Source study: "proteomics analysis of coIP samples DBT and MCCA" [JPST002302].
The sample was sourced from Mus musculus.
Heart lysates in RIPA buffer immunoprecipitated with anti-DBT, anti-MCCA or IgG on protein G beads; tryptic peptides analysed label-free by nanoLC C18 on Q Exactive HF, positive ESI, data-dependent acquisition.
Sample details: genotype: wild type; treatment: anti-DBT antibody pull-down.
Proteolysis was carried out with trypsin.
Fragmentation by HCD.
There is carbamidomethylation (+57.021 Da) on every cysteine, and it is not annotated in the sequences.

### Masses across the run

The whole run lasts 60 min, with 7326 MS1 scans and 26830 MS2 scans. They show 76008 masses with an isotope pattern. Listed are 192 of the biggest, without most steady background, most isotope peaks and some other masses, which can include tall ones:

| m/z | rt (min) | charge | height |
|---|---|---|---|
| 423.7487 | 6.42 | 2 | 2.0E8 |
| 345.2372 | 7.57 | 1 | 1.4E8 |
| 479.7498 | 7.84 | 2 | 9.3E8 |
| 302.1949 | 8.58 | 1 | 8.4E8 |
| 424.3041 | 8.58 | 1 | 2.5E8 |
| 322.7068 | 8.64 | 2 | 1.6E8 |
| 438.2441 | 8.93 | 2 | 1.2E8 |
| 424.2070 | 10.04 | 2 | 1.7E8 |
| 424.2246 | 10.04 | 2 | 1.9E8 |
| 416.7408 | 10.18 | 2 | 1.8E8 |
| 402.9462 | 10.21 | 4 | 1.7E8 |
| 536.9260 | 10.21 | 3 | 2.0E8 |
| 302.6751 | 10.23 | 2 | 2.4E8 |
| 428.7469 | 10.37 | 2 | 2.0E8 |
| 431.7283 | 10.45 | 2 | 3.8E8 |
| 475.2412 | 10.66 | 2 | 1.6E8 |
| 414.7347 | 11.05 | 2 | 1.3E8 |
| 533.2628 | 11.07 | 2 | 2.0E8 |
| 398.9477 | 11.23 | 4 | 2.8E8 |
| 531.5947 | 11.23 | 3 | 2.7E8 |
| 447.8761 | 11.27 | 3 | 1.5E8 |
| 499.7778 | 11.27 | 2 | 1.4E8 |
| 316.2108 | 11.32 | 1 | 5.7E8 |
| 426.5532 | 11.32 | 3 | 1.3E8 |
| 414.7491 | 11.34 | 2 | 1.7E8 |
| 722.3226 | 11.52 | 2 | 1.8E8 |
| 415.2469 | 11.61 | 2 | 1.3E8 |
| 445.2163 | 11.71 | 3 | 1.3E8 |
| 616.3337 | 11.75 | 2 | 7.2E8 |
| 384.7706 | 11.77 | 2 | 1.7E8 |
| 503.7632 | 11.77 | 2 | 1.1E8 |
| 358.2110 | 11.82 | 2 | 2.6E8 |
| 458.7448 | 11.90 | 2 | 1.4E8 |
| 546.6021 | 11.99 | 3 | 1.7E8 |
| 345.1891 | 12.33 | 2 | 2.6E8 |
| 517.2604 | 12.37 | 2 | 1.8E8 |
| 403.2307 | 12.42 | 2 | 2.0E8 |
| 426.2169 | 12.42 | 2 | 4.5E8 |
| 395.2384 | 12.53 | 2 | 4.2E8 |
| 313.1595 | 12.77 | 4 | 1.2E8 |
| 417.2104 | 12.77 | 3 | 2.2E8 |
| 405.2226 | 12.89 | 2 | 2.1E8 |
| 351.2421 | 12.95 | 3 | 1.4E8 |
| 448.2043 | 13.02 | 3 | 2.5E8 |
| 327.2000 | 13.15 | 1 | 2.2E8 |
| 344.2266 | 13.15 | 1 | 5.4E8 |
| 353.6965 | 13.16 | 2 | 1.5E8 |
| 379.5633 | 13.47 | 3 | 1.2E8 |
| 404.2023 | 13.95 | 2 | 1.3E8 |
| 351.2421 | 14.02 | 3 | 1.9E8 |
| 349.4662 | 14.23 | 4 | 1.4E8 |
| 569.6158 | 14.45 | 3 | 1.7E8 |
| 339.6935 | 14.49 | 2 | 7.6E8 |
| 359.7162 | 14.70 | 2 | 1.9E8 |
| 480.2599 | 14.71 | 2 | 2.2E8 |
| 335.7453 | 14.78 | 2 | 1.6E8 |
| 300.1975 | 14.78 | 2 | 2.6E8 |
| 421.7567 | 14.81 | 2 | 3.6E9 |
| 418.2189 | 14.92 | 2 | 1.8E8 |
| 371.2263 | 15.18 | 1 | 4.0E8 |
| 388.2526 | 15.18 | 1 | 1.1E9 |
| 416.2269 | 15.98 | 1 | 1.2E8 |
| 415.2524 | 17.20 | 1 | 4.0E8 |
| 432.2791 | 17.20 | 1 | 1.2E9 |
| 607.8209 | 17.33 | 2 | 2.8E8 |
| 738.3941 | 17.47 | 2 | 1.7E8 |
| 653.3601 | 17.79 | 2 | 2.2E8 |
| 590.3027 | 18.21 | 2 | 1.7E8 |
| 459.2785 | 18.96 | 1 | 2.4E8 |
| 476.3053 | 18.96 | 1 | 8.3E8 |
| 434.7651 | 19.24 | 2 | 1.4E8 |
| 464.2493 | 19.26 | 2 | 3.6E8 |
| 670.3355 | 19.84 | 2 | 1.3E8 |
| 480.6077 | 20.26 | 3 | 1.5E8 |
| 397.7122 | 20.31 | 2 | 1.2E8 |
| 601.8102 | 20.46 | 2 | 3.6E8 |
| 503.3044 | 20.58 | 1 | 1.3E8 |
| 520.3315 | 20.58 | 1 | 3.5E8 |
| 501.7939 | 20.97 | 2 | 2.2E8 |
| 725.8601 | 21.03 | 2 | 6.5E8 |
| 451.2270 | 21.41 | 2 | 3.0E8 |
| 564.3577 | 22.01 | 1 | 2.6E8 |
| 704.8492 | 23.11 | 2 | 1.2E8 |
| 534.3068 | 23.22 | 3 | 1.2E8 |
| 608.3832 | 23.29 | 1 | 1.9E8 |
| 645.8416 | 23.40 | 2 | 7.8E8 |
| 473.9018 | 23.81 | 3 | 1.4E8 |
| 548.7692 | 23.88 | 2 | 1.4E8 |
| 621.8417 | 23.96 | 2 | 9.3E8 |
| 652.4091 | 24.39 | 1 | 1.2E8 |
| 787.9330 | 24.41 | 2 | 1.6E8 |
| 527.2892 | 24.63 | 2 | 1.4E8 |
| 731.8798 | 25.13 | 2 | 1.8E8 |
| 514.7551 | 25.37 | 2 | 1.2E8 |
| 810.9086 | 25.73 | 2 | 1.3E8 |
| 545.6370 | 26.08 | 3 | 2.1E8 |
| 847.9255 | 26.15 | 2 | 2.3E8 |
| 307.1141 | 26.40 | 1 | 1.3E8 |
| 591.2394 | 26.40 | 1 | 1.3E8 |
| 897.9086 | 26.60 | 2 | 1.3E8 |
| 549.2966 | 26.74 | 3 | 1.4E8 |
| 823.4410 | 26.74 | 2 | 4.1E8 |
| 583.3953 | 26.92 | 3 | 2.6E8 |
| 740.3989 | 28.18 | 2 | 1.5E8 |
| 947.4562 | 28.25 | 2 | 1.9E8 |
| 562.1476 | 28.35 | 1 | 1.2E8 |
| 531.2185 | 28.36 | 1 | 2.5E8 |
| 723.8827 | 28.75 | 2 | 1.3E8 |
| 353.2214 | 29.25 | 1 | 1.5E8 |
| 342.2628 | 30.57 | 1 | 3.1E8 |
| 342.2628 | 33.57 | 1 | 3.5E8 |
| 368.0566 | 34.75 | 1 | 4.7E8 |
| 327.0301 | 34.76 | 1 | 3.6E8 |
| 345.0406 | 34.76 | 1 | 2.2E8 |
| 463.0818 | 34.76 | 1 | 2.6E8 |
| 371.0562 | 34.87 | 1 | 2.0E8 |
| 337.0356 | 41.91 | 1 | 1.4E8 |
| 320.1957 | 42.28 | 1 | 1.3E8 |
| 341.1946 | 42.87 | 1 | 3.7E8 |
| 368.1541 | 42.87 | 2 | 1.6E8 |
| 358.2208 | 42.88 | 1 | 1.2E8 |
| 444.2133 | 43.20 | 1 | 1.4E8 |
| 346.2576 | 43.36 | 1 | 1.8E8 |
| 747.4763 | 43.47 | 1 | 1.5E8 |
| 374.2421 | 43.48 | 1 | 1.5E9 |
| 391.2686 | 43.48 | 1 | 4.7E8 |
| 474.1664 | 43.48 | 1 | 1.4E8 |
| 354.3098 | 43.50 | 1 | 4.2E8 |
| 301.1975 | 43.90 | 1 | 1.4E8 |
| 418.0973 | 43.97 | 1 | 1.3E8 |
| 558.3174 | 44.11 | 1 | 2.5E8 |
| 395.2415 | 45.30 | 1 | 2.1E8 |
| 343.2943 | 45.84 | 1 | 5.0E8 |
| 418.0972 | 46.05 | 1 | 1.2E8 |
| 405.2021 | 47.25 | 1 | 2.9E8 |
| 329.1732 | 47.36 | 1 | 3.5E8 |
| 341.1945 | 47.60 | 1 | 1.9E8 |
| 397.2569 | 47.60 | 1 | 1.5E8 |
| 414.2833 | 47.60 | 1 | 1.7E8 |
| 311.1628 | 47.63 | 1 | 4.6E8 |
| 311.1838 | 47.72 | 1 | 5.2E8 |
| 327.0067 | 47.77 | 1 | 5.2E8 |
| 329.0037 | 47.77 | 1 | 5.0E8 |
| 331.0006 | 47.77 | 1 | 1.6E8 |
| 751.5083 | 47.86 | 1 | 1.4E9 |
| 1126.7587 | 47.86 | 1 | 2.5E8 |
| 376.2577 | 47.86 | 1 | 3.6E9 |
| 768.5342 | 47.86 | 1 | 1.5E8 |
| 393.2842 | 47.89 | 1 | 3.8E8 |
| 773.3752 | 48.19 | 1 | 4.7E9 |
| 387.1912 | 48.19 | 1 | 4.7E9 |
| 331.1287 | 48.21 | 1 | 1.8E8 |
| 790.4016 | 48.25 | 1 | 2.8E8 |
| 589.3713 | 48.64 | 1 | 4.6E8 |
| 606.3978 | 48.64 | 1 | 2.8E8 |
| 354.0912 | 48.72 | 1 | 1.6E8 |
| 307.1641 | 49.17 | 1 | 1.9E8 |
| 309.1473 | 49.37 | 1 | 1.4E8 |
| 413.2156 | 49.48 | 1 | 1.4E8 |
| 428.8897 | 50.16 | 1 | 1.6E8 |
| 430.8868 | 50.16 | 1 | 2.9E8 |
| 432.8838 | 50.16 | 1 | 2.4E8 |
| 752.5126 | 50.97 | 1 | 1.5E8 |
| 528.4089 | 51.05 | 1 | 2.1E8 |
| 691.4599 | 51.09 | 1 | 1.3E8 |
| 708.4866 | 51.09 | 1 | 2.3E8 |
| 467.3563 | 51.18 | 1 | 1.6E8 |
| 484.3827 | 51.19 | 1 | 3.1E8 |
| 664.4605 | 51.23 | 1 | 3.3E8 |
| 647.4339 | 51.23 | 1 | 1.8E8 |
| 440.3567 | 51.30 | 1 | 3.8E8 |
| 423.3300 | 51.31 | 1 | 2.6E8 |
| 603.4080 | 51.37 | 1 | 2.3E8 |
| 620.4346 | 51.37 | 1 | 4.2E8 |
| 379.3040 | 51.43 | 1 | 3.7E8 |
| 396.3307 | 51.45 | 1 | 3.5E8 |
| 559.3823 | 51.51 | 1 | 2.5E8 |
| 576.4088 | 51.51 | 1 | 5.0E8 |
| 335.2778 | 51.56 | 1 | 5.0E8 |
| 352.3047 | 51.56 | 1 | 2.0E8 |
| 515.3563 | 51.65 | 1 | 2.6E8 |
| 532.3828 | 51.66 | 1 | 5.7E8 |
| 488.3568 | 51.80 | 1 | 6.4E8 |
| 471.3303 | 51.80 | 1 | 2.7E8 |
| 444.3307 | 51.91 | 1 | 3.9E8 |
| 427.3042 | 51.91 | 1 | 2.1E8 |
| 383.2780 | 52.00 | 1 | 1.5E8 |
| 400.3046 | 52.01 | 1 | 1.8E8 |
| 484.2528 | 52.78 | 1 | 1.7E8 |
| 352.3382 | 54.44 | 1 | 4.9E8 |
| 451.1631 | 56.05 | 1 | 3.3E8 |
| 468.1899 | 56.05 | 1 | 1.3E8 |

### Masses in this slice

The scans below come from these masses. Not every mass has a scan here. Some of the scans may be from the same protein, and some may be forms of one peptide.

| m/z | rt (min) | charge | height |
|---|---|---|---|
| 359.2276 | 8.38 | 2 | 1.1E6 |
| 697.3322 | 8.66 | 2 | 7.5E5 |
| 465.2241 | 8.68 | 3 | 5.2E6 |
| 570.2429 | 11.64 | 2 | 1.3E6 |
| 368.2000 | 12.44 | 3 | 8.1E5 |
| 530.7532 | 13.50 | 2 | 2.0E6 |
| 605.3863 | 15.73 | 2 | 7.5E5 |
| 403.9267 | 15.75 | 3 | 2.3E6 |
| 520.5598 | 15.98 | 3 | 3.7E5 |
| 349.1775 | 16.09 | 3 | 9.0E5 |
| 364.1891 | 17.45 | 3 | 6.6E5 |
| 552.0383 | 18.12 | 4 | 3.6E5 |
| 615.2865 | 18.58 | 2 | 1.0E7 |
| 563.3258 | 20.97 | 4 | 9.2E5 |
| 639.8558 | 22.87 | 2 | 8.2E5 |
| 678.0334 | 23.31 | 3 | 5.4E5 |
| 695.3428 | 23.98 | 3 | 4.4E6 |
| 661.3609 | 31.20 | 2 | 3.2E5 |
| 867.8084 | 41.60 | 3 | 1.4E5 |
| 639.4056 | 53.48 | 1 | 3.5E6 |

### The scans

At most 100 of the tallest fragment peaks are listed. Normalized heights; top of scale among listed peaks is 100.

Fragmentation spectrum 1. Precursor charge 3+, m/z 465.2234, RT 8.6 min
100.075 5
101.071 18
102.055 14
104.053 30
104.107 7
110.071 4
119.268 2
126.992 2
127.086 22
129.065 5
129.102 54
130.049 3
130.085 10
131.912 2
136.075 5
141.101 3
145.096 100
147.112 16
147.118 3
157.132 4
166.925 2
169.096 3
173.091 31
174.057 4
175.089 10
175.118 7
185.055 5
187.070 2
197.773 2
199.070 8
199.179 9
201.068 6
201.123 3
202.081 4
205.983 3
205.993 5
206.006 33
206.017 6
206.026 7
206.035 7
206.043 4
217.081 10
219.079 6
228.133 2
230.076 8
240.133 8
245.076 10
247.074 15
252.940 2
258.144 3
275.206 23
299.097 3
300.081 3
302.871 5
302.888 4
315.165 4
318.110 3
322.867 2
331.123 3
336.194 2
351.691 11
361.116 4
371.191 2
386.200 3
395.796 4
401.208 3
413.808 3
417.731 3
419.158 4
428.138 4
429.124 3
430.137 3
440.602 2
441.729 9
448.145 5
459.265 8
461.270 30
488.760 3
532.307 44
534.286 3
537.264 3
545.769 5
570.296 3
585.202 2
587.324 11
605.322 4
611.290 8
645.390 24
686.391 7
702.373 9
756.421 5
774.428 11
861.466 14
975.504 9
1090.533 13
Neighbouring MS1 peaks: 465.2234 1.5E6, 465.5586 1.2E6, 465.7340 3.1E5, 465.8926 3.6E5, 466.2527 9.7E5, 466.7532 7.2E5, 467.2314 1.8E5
Top hit: TAMDNSEIAGEKK (firm)
Assigned peaks: 101.071 = int. AG-CO, 102.055 = imm(E), 104.053 = imm(M), 129.065 = int. AG, 129.102 = y1-H2O, 130.085 = y1-NH3, 145.096 = a2, 147.112 = y1, 173.091 = b2, 187.070 = int. GE, 199.070 = int. SE-H2O, 202.081 = int. NS, 217.081 = int. SE, 219.079 = int. MD-CO, 230.076 = int. DN, 247.074 = int. MD, 258.144 = y5-NH3 2+, 275.206 = y2, 315.165 = int. GEK, 318.110 = int. AMD, 331.123 = int. NSE, 361.116 = int. MDN, 371.191 = int. EIAG, 386.200 = int. AGEK, 419.158 = b4, 448.145 = int. MDNS, 461.270 = y4, 532.307 = y5, 545.769 = y10 2+, 611.290 = y11 2+, 645.390 = y6, 756.421 = y7-H2O, 774.428 = y7, 861.466 = y8, 975.504 = y9, 1090.533 = y10

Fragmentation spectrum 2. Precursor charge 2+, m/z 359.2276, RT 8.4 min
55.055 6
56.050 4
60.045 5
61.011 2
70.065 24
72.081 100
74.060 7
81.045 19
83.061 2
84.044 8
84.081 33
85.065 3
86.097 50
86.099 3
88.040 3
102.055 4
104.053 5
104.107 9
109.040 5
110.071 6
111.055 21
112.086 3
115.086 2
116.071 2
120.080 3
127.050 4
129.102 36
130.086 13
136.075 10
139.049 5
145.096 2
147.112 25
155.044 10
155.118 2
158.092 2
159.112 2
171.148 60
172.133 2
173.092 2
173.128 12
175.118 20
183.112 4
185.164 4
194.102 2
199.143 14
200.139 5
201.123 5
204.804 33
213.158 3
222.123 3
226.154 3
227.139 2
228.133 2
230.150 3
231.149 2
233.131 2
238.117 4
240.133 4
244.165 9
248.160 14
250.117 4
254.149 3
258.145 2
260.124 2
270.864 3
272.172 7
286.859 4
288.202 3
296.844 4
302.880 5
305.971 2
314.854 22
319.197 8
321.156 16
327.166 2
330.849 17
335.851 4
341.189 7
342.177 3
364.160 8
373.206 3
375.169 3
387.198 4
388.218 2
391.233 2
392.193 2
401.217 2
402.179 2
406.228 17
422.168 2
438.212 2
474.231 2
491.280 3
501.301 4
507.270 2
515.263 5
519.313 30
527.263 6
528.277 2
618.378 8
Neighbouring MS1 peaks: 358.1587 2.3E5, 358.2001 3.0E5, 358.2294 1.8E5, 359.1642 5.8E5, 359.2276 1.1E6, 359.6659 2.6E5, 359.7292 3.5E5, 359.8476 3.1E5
Top hit: VVISATK (firm)
Assigned peaks: 60.045 = imm(S), 72.081 = imm(V), 74.060 = imm(T), 84.081 = imm(K-NH3), 86.097 = imm(L/I), 129.102 = y1-H2O, 130.086 = y1-NH3, 147.112 = y1, 171.148 = a2, 199.143 = b2, 230.150 = y2-H2O, 248.160 = y2, 260.124 = int. SAT, 319.197 = y3, 373.206 = int. ISAT, 388.218 = y4-H2O, 406.228 = y4, 501.301 = y5-H2O, 519.313 = y5, 618.378 = y6

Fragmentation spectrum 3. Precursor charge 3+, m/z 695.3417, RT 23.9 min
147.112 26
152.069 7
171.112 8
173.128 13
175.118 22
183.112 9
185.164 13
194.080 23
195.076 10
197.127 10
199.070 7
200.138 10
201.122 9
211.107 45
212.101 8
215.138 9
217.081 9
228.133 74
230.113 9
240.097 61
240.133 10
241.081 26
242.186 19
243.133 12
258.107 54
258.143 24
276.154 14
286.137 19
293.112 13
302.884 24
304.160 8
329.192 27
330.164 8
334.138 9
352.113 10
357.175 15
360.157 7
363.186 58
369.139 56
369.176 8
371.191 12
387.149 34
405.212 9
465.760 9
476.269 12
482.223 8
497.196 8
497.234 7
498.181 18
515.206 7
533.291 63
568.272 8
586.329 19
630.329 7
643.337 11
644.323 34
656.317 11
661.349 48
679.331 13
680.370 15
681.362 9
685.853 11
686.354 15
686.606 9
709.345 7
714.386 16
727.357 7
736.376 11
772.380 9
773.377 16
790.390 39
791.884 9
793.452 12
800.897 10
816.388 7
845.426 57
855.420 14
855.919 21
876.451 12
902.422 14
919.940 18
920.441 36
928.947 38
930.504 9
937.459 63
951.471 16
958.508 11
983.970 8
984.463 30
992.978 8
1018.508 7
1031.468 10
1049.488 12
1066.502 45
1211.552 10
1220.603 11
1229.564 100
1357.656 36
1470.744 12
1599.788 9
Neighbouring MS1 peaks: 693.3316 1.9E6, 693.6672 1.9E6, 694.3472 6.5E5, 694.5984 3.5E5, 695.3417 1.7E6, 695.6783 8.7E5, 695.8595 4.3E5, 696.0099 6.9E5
Top hit: VQEQELKYEFEQGLSEK (firm)
Assigned peaks: 147.112 = y1, 171.112 = int. GL, 173.128 = int. LS-CO, 183.112 = int. LS-H2O, 199.070 = int. SE-H2O, 200.138 = a2, 201.122 = int. LS, 211.107 = b2-NH3, 215.138 = int. EL-CO, 217.081 = int. SE, 228.133 = b2, 230.113 = int. QE-CO, 240.097 = int. QE-H2O, 242.186 = int. LK, 243.133 = int. EL, 258.107 = int. QE, 258.143 = y2-H2O, 276.154 = y2, 293.112 = int. YE, 330.164 = int. LSE, 357.175 = b3, 363.186 = y3, 369.139 = int. EQE-H2O, 371.191 = int. QEL, 387.149 = int. EQE, 476.269 = y4, 515.206 = int. QEQE, 533.291 = y5, 568.272 = int. KYEF, 643.337 = y6-H2O, 644.323 = y6-NH3, 661.349 = y6, 679.331 = y11 2+, 709.345 = b6-H2O, 727.357 = b6, 772.380 = y7-H2O, 790.390 = y7, 791.884 = y13-NH3 2+, 855.420 = y14-H2O 2+, 855.919 = y14-NH3 2+, 919.940 = y15-H2O 2+, 920.441 = y15-H2O 2+ isotope, 928.947 = y15 2+, 937.459 = y8, 983.970 = y16-H2O 2+, 984.463 = y16-NH3 2+, 992.978 = y16 2+, 1018.508 = b8, 1066.502 = y9, 1211.552 = y10-H2O, 1229.564 = y10, 1357.656 = y11, 1470.744 = y12, 1599.788 = y13

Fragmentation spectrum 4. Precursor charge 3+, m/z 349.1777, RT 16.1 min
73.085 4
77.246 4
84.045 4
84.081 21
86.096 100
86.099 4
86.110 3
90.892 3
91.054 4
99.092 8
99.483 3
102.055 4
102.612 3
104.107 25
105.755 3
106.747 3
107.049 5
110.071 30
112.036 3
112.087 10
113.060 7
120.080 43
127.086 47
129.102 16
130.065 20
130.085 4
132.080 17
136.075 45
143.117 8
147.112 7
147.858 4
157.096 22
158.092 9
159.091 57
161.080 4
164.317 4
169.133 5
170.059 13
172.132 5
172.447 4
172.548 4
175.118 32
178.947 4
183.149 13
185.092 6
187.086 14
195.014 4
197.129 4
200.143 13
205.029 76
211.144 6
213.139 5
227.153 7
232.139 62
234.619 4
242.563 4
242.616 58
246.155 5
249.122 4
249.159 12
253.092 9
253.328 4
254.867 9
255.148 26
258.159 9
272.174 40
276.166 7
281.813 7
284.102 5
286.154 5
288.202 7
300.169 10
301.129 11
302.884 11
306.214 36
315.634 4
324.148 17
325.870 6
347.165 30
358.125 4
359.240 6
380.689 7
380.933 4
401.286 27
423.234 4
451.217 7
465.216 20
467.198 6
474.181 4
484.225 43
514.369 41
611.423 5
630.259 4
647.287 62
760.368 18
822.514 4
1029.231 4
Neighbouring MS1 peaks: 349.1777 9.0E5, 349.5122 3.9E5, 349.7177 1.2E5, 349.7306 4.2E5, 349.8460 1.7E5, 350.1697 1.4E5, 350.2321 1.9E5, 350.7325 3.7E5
Top hit: VWLYHDGR (firm)
Assigned peaks: 86.096 = imm(L/I), 110.071 = imm(H), 112.087 = imm(R-NH3), 136.075 = imm(Y), 158.092 = y1-NH3, 159.091 = imm(W), 175.118 = y1, 232.139 = y2, 242.616 = y4 2+, 253.092 = int. HD, 258.159 = a2, 272.174 = int. WL-CO, 286.154 = b2, 300.169 = int. WL, 301.129 = int. YH, 315.634 = y5-NH3 2+, 324.148 = y5 2+, 347.165 = y3, 380.689 = y6 2+, 465.216 = y7-NH3 2+, 467.198 = y4-NH3, 484.225 = y4, 630.259 = y5-NH3, 647.287 = y5, 760.368 = y6

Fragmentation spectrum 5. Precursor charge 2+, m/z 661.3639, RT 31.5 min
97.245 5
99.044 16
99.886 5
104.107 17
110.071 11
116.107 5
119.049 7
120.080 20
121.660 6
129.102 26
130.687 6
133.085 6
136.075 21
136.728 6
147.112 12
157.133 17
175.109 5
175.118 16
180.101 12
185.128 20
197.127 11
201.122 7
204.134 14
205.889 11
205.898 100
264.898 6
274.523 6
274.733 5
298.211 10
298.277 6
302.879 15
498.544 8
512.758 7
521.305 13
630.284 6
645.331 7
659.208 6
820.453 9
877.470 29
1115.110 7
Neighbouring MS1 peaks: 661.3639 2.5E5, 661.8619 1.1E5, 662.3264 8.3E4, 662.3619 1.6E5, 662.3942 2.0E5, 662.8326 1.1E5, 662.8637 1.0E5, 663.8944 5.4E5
Top hit: LALM(+15.99)GGLEGFLGK (good)
Assigned peaks: 120.080 = imm(F), 129.102 = y1-H2O, 147.112 = y1, 157.133 = a2, 185.128 = b2, 204.134 = y2, 298.211 = b3, 512.758 = y10 2+, 521.305 = y5, 820.453 = y8, 877.470 = y9

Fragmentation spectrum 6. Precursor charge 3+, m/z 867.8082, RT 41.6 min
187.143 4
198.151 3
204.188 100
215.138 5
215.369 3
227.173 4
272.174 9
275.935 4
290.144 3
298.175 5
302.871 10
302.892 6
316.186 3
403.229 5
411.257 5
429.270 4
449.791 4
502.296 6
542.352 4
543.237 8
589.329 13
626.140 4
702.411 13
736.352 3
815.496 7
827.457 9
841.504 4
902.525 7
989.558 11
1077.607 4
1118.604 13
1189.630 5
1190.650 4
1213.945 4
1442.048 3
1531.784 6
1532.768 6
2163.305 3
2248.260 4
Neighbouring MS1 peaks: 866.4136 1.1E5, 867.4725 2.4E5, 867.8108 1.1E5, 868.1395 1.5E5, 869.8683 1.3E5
Top hit: TLTLLAEVVEPGSTAESSLLSVLDR picked at isotope +1 (firm)
Assigned peaks: 187.143 = a2, 215.138 = b2, 290.144 = y2, 298.175 = b3-H2O, 316.186 = b3, 403.229 = y3, 411.257 = b4-H2O, 429.270 = b4, 502.296 = y4, 542.352 = b5, 543.237 = int. PGSTAE, 589.329 = y5, 702.411 = y6, 815.496 = y7, 841.504 = b8, 902.525 = y8, 989.558 = y9, 1118.604 = y10, 1189.630 = y11, 1531.784 = y15

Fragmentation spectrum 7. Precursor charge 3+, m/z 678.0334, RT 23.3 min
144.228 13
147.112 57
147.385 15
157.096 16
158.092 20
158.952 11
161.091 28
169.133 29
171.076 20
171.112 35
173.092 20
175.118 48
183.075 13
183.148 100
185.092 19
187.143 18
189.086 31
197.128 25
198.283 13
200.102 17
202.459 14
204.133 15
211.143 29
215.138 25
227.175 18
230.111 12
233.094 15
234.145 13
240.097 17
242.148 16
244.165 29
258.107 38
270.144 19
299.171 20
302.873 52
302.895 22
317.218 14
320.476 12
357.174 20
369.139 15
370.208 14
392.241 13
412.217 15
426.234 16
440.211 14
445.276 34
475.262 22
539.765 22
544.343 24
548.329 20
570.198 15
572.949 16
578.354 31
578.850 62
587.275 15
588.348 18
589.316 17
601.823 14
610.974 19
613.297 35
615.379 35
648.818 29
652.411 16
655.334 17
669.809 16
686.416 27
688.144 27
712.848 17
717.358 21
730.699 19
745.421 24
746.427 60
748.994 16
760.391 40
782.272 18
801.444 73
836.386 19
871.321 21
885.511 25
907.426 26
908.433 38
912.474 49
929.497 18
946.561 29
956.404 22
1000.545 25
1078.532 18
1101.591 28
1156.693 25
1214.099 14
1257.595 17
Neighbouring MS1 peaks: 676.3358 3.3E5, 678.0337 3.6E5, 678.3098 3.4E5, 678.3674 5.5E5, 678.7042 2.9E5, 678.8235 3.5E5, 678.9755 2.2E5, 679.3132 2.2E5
Top hit: TSSVTLQTITAQN(+0.98)AAVQAVK (firm)
Assigned peaks: 147.112 = y1, 161.091 = a2, 171.076 = b2-H2O, 189.086 = b2, 242.148 = int. AAV, 258.107 = b3-H2O, 299.171 = int. AVQ, 317.218 = y3, 357.174 = b4-H2O, 370.208 = int. AAVQ, 445.276 = y4, 544.343 = y5, 589.316 = b6, 615.379 = y6, 686.416 = y7, 801.444 = y8, 912.474 = y9-NH3, 929.497 = y9, 1000.545 = y10, 1101.591 = y11

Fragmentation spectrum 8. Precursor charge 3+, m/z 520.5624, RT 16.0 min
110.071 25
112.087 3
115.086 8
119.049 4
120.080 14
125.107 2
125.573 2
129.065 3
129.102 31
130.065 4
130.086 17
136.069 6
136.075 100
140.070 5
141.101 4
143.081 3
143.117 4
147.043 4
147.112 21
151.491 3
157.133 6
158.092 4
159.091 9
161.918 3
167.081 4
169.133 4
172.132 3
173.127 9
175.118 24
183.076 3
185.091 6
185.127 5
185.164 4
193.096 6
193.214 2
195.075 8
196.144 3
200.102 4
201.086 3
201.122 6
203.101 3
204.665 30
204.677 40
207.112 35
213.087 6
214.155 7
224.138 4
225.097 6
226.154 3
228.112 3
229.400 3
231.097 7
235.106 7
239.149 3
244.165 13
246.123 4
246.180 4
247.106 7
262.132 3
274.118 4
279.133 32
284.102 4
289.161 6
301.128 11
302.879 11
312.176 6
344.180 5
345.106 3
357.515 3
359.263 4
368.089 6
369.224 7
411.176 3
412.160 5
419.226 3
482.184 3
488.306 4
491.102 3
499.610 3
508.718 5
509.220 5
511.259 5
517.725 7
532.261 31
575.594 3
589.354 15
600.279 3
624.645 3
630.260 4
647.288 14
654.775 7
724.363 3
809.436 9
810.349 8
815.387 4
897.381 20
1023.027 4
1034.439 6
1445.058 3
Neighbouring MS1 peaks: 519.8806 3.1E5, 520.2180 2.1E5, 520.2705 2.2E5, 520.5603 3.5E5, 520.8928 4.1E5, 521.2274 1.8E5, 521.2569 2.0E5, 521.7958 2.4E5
Top hit: AYQYHSYN(+0.98)GWNR (good)
Assigned peaks: 110.071 = imm(H), 112.087 = imm(R-NH3), 136.075 = imm(Y), 158.092 = y1-NH3, 159.091 = imm(W), 175.118 = y1, 207.112 = a2, 235.106 = b2, 289.161 = y2, 508.718 = y8-H2O 2+, 509.220 = y8-H2O 2+ isotope, 517.725 = y8 2+, 532.261 = y4, 630.260 = y5-NH3, 647.288 = y5, 654.775 = y10-NH3 2+, 810.349 = y6, 897.381 = y7, 1034.439 = y8

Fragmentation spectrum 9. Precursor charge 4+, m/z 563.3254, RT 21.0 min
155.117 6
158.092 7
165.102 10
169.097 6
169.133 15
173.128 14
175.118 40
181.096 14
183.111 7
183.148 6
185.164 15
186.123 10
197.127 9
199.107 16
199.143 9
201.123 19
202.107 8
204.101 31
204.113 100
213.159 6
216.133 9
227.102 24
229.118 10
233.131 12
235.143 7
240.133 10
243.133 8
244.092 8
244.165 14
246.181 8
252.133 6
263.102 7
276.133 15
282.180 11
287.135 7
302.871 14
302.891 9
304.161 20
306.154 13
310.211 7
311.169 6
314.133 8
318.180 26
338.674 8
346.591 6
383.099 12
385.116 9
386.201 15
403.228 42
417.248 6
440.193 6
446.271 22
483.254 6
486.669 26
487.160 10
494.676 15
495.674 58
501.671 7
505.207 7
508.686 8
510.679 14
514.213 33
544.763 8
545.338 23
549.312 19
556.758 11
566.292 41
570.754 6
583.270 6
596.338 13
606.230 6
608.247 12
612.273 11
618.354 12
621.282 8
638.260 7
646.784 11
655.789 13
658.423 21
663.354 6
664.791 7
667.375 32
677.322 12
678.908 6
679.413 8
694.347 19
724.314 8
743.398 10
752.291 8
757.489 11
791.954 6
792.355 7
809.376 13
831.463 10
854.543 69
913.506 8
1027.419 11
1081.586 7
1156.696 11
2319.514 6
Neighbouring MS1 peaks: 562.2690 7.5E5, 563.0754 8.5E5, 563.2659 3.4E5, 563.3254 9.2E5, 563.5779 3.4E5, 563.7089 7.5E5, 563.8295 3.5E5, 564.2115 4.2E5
Top hit: KQEPIAPESISSKPVIVTGLR picked at isotope +1 (good)
Assigned peaks: 158.092 = y1-NH3, 175.118 = y1, 240.133 = b2-NH3, 282.180 = int. PIA, 310.211 = int. PVI, 314.133 = int. PES, 386.201 = b3, 446.271 = y4, 483.254 = b4, 545.338 = y5, 596.338 = b5, 658.423 = y6, 667.375 = b6, 678.908 = y13 2+, 679.413 = y13 2+ isotope, 757.489 = y7, 791.954 = y15 2+, 854.543 = y8, 1156.696 = y11

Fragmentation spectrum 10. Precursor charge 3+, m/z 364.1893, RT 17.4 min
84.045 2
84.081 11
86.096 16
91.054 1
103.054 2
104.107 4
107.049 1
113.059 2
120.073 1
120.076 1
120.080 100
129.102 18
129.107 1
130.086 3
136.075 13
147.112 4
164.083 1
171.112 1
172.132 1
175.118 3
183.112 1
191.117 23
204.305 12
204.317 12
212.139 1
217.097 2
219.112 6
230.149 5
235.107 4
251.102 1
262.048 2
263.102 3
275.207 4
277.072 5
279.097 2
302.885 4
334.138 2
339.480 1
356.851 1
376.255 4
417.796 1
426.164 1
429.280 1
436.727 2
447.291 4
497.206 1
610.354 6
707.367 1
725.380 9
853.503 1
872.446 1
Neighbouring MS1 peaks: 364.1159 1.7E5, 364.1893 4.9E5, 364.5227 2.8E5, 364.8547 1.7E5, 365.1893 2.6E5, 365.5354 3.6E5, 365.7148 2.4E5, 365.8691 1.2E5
Top hit: FAFDYATKK (firm)
Assigned peaks: 84.081 = imm(K-NH3), 120.080 = imm(F), 129.102 = y1-H2O, 130.086 = y1-NH3, 136.075 = imm(Y), 147.112 = y1, 191.117 = a2, 212.139 = int. TK-H2O, 219.112 = b2, 230.149 = int. TK, 235.107 = int. YA, 251.102 = int. DY-CO, 263.102 = int. FD, 275.207 = y2, 279.097 = int. DY, 334.138 = int. AFD, 376.255 = y3, 426.164 = int. FDY, 429.280 = y4-H2O, 436.727 = y7 2+, 447.291 = y4, 610.354 = y5, 707.367 = y6-H2O, 725.380 = y6, 872.446 = y7

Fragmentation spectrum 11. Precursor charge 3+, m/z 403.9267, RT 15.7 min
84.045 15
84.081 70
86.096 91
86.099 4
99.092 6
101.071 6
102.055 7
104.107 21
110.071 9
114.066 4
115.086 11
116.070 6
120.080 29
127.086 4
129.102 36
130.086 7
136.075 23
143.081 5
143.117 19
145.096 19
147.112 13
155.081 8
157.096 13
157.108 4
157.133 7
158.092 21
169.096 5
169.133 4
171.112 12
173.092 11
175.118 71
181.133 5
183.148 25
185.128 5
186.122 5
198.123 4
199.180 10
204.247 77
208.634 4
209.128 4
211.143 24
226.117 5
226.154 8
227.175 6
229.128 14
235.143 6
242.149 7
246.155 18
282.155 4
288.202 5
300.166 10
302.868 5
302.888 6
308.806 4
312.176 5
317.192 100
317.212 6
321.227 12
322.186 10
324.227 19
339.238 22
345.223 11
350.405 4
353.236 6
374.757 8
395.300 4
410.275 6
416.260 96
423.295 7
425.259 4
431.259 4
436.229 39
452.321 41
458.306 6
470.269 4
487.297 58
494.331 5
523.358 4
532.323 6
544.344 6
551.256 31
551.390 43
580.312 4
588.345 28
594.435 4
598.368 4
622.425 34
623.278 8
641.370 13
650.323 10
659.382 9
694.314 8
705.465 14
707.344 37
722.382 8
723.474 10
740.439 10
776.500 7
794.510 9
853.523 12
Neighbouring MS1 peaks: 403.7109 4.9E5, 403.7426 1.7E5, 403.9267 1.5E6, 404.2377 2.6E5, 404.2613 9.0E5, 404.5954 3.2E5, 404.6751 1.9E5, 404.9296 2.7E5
Top hit: KPILVATAVAAR (firm)
Assigned peaks: 84.081 = imm(K-NH3), 86.096 = imm(L/I), 115.086 = int. AA-CO, 143.081 = int. AA, 143.117 = int. VA-CO, 145.096 = int. AT-CO, 155.081 = int. AT-H2O, 157.108 = y1-H2O, 158.092 = y1-NH3, 171.112 = int. VA, 173.092 = int. AT, 175.118 = y1, 183.148 = int. PI-CO, 199.180 = int. IL-CO, 208.634 = y4 2+, 209.128 = b2-NH3, 211.143 = int. PI, 226.154 = b2, 227.175 = int. IL, 229.128 = y2-NH3, 242.149 = int. AVA, 246.155 = y2, 300.166 = y3-NH3, 317.192 = y3, 321.227 = b3-H2O, 324.227 = int. PIL, 339.238 = b3, 353.236 = b7-H2O 2+, 416.260 = y4, 423.295 = int. PILV, 452.321 = b4, 470.269 = y5-NH3, 487.297 = y5, 494.331 = int. PILVA, 551.390 = b5, 588.345 = y6, 594.435 = a6, 622.425 = b6, 641.370 = y7-H2O, 659.382 = y7, 705.465 = b7-H2O, 723.474 = b7, 740.439 = y8-H2O, 776.500 = b8-H2O, 794.510 = b8, 853.523 = y9-H2O

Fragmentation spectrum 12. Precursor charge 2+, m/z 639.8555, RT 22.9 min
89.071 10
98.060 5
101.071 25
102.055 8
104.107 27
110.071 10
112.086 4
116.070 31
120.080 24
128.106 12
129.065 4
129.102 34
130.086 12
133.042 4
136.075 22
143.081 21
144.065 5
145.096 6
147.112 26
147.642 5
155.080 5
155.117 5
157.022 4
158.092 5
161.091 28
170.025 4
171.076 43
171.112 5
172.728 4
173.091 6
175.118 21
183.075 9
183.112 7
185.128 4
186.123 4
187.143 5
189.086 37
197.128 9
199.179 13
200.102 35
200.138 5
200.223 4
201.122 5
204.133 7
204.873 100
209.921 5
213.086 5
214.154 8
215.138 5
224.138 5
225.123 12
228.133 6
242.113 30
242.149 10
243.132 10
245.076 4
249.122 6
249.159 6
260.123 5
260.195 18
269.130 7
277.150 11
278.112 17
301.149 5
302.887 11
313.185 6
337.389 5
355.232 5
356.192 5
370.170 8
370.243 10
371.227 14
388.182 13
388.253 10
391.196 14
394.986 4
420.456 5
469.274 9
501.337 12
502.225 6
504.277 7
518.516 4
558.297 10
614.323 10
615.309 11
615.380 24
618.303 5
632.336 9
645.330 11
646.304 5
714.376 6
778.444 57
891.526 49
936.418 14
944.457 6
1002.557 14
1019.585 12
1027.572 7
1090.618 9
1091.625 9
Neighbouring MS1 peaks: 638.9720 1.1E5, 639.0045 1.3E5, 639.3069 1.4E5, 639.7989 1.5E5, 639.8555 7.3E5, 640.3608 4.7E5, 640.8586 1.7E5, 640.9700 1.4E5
Top hit: STAQLYNLQLK (firm)
Assigned peaks: 101.071 = imm(Q), 129.102 = y1-H2O, 130.086 = y1-NH3, 136.075 = imm(Y), 147.112 = y1, 161.091 = a2, 171.076 = b2-H2O, 189.086 = b2, 242.113 = b3-H2O, 260.123 = b3, 260.195 = y2, 301.149 = int. TAQ, 313.185 = int. AQL, 355.232 = int. LQL, 356.192 = int. NLQ, 370.170 = b4-H2O, 370.243 = y3-H2O, 371.227 = y3-NH3, 388.182 = b4, 388.253 = y3, 391.196 = int. LYN, 469.274 = int. NLQL, 501.337 = y4, 504.277 = int. LYNL, 615.380 = y5, 778.444 = y6, 891.526 = y7, 1002.557 = y8-NH3, 1019.585 = y8, 1090.618 = y9, 1091.625 = y9 isotope

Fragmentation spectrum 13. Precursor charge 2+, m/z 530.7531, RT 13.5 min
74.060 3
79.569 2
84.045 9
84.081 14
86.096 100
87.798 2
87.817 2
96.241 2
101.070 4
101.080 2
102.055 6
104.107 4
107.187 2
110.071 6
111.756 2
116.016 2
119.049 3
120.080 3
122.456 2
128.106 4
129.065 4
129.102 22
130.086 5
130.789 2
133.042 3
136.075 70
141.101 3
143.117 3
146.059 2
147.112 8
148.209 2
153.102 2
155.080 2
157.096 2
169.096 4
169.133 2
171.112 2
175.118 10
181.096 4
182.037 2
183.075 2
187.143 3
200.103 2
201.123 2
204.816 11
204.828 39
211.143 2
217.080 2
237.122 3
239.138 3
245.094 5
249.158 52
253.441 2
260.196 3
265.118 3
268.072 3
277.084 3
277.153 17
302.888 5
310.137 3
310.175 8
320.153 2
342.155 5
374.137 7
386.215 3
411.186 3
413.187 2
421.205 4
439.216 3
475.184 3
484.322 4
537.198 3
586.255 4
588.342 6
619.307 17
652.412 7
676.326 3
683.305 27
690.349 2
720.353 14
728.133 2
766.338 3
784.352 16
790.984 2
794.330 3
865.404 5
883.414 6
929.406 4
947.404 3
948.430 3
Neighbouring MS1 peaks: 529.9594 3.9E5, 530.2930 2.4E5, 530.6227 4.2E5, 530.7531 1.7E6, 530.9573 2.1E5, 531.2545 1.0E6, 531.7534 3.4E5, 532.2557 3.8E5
Top hit: IYTPM(+15.99)EYK (firm)
Assigned peaks: 74.060 = imm(T), 84.045 = imm(E-H2O), 84.081 = imm(K-NH3), 86.096 = imm(L/I), 102.055 = imm(E), 129.102 = y1-H2O, 130.086 = y1-NH3, 136.075 = imm(Y), 147.112 = y1, 237.122 = int. YT-CO, 245.094 = int. PM(+15.99), 249.158 = a2, 265.118 = int. YT, 277.084 = int. M(+15.99)E, 277.153 = b2, 310.175 = y2, 342.155 = y5 2+, 374.137 = int. PM(+15.99)E, 421.205 = y3-H2O, 439.216 = y3, 475.184 = int. TPM(+15.99)E, 537.198 = int. PM(+15.99)EY, 586.255 = y4, 619.307 = y5-CH4SO, 683.305 = y5, 720.353 = y6-CH4SO, 766.338 = y6-H2O, 784.352 = y6, 883.414 = y7-CH4SO, 929.406 = y7-H2O, 947.404 = y7

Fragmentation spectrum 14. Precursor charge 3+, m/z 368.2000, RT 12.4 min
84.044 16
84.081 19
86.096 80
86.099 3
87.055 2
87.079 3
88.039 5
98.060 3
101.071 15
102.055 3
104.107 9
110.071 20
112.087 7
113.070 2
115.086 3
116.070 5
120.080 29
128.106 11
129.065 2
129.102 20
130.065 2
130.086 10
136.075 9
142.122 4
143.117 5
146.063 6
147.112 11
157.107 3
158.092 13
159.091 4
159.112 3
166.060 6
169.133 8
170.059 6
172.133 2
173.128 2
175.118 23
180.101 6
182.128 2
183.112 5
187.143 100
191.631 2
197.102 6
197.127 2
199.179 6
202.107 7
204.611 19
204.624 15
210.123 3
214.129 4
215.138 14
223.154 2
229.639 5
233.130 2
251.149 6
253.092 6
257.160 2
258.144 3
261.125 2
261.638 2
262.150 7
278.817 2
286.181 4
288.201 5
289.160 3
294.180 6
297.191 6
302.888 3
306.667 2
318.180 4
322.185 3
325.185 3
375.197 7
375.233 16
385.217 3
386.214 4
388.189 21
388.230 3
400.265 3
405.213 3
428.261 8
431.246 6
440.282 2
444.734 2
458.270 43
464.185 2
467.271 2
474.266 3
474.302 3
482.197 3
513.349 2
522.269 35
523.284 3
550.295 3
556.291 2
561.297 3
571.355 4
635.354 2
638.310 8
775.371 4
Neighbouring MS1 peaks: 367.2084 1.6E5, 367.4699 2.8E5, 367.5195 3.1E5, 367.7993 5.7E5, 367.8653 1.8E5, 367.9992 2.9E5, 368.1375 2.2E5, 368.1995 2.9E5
Top hit: TIIHDTQFK (firm)
Assigned peaks: 84.044 = imm(Q-NH3), 84.081 = imm(K-NH3), 86.096 = imm(L/I), 88.039 = imm(D), 101.071 = imm(Q), 110.071 = imm(H), 120.080 = imm(F), 129.102 = y1-H2O, 130.086 = y1-NH3, 147.112 = y1, 187.143 = a2, 197.127 = b2-H2O, 215.138 = b2, 262.150 = y4 2+, 294.180 = y2, 388.189 = y6 2+, 405.213 = b7 2+, 444.734 = y7 2+, 482.197 = int. HDTQ, 523.284 = y4, 638.310 = y5, 775.371 = y6

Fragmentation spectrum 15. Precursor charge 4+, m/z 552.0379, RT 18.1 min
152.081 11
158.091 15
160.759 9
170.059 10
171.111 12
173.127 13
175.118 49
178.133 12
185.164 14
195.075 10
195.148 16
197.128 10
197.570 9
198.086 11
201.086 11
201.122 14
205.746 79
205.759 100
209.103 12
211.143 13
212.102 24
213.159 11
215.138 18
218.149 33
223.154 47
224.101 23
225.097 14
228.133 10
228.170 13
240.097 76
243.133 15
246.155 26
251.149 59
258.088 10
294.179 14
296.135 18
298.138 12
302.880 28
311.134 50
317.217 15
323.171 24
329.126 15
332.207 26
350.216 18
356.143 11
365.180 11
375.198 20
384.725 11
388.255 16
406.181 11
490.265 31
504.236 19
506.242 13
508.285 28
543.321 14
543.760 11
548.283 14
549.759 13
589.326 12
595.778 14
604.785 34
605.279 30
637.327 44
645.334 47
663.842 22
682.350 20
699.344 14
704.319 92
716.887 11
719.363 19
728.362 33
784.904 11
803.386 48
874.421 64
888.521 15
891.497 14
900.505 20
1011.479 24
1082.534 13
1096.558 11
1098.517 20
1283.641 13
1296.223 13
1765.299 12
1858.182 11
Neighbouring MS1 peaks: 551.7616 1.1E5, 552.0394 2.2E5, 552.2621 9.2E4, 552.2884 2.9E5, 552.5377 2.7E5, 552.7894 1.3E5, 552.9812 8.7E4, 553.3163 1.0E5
Top hit: HLVSAELEVRPAEEPCAVAK (firm)
Assigned peaks: 201.122 = y2-NH3, 218.149 = y2, 223.154 = a2, 251.149 = b2, 298.138 = int. PAE, 317.217 = y3, 323.171 = y6 2+, 329.126 = int. PCA, 332.207 = b3-H2O, 350.216 = b3, 356.143 = int. EEP, 388.255 = y4, 508.285 = b5, 548.283 = y5, 637.327 = b6, 645.334 = y6, 663.842 = y12 2+, 719.363 = y13-H2O 2+, 728.362 = y13 2+, 784.904 = y14 2+

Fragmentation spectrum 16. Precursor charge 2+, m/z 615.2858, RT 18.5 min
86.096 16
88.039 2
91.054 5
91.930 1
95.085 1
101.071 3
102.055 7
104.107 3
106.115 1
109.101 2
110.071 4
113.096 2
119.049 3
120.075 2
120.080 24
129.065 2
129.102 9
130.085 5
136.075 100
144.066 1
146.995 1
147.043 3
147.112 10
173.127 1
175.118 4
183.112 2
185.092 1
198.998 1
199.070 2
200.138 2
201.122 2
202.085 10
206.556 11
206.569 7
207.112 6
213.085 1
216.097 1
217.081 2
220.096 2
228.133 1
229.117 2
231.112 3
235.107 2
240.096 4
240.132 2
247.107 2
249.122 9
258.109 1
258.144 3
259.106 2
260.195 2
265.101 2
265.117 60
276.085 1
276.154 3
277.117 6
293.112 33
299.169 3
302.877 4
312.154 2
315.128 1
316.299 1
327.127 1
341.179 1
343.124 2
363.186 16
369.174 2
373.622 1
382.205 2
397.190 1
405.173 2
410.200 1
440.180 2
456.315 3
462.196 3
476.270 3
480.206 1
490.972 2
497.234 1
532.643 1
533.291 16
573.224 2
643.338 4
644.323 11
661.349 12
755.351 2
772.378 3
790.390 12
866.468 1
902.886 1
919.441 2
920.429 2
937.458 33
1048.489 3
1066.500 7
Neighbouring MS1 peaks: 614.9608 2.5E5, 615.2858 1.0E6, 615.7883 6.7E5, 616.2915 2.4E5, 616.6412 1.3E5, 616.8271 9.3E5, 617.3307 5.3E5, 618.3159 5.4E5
Against scan 3, the neutral mass is about 854.45 Da lighter. Recurring here: that scan's y2, y3, y4, y5, y6, y7, y8 and y9.
Top hit: YEFEQGLSEK (firm)
Assigned peaks: 86.096 = imm(L/I), 101.071 = imm(Q), 102.055 = imm(E), 120.080 = imm(F), 129.102 = y1-H2O, 130.085 = y1-NH3, 136.075 = imm(Y), 147.112 = y1, 173.127 = int. LS-CO, 183.112 = int. LS-H2O, 199.070 = int. SE-H2O, 201.122 = int. LS, 217.081 = int. SE, 240.096 = int. EQ-H2O, 249.122 = int. EF-CO, 258.109 = int. EQ, 258.144 = y2-H2O, 259.106 = int. EF-H2O, 265.117 = a2, 276.154 = y2, 277.117 = int. EF, 293.112 = b2, 299.169 = int. QGL, 315.128 = int. EQG, 363.186 = y3, 405.173 = int. FEQ, 440.180 = b3, 462.196 = int. FEQG, 476.270 = y4, 533.291 = y5, 643.338 = y6-H2O, 644.323 = y6-NH3, 661.349 = y6, 772.378 = y7-H2O, 790.390 = y7, 919.441 = y8-H2O, 920.429 = y8-NH3, 937.458 = y8, 1048.489 = y9-H2O, 1066.500 = y9

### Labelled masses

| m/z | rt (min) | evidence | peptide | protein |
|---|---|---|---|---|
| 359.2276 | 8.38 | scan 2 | VVISATK | Ttn |
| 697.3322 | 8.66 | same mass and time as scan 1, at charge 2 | TAMDNSEIAGEKK | Immt |
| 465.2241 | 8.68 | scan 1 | TAMDNSEIAGEKK | Immt |
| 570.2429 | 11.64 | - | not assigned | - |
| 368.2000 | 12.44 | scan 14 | TIIHDTQFK | Ttn |
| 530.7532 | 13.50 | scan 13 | IYTPM(+15.99)EYK | Idh3b |
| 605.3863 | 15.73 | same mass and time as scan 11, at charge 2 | KPILVATAVAAR | Ddx3y |
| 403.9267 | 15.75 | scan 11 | KPILVATAVAAR | Ddx3y |
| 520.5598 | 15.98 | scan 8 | AYQYHSYN(+0.98)GWNR | Dnajc10 |
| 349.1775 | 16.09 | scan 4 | VWLYHDGR | Cpt1a |
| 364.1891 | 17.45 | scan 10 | FAFDYATKK | Idh3b |
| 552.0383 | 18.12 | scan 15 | HLVSAELEVRPAEEPCAVAK | Gfm2 |
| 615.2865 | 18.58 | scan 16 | YEFEQGLSEK | Immt |
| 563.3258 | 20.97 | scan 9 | KQEPIAPESISSKPVIVTGLR picked at isotope +1 | Ttn |
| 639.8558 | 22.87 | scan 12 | STAQLYNLQLK | Ptcd1 |
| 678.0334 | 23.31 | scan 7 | TSSVTLQTITAQN(+0.98)AAVQAVK | Immt |
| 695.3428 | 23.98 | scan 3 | VQEQELKYEFEQGLSEK | Immt |
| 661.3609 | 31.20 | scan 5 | LALM(+15.99)GGLEGFLGK | Ptcd1 |
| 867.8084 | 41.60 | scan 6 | TLTLLAEVVEPGSTAESSLLSVLDR picked at isotope +1 | Ptcd1 |
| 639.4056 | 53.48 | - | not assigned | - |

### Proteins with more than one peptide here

- Scans 1, 3, 7 and 16: 4 peptides of MICOS complex subunit Mic60 (Immt, Q8CAQ8). These scans cover residues 230-249, 257-269 and 499-515 of its 757 residues.
- Scans 2, 9 and 14: 3 peptides of Titin (Ttn, A2ASS6). These scans cover residues 524-530, 25264-25272 and 34628-34648 of its 35213 residues.
- Scans 5, 6 and 12: 3 peptides of Pentatricopeptide repeat-containing protein 1, mitochondrial (Ptcd1, Q8C2E4). These scans cover residues 103-113, 463-475 and 487-511 of its 695 residues.
- Scans 10 and 13: 2 peptides of Isocitrate dehydrogenase [NAD] subunit, mitochondrial (Idh3b, Q91VA7). These scans cover residues 114-121 and 199-207 of its 384 residues.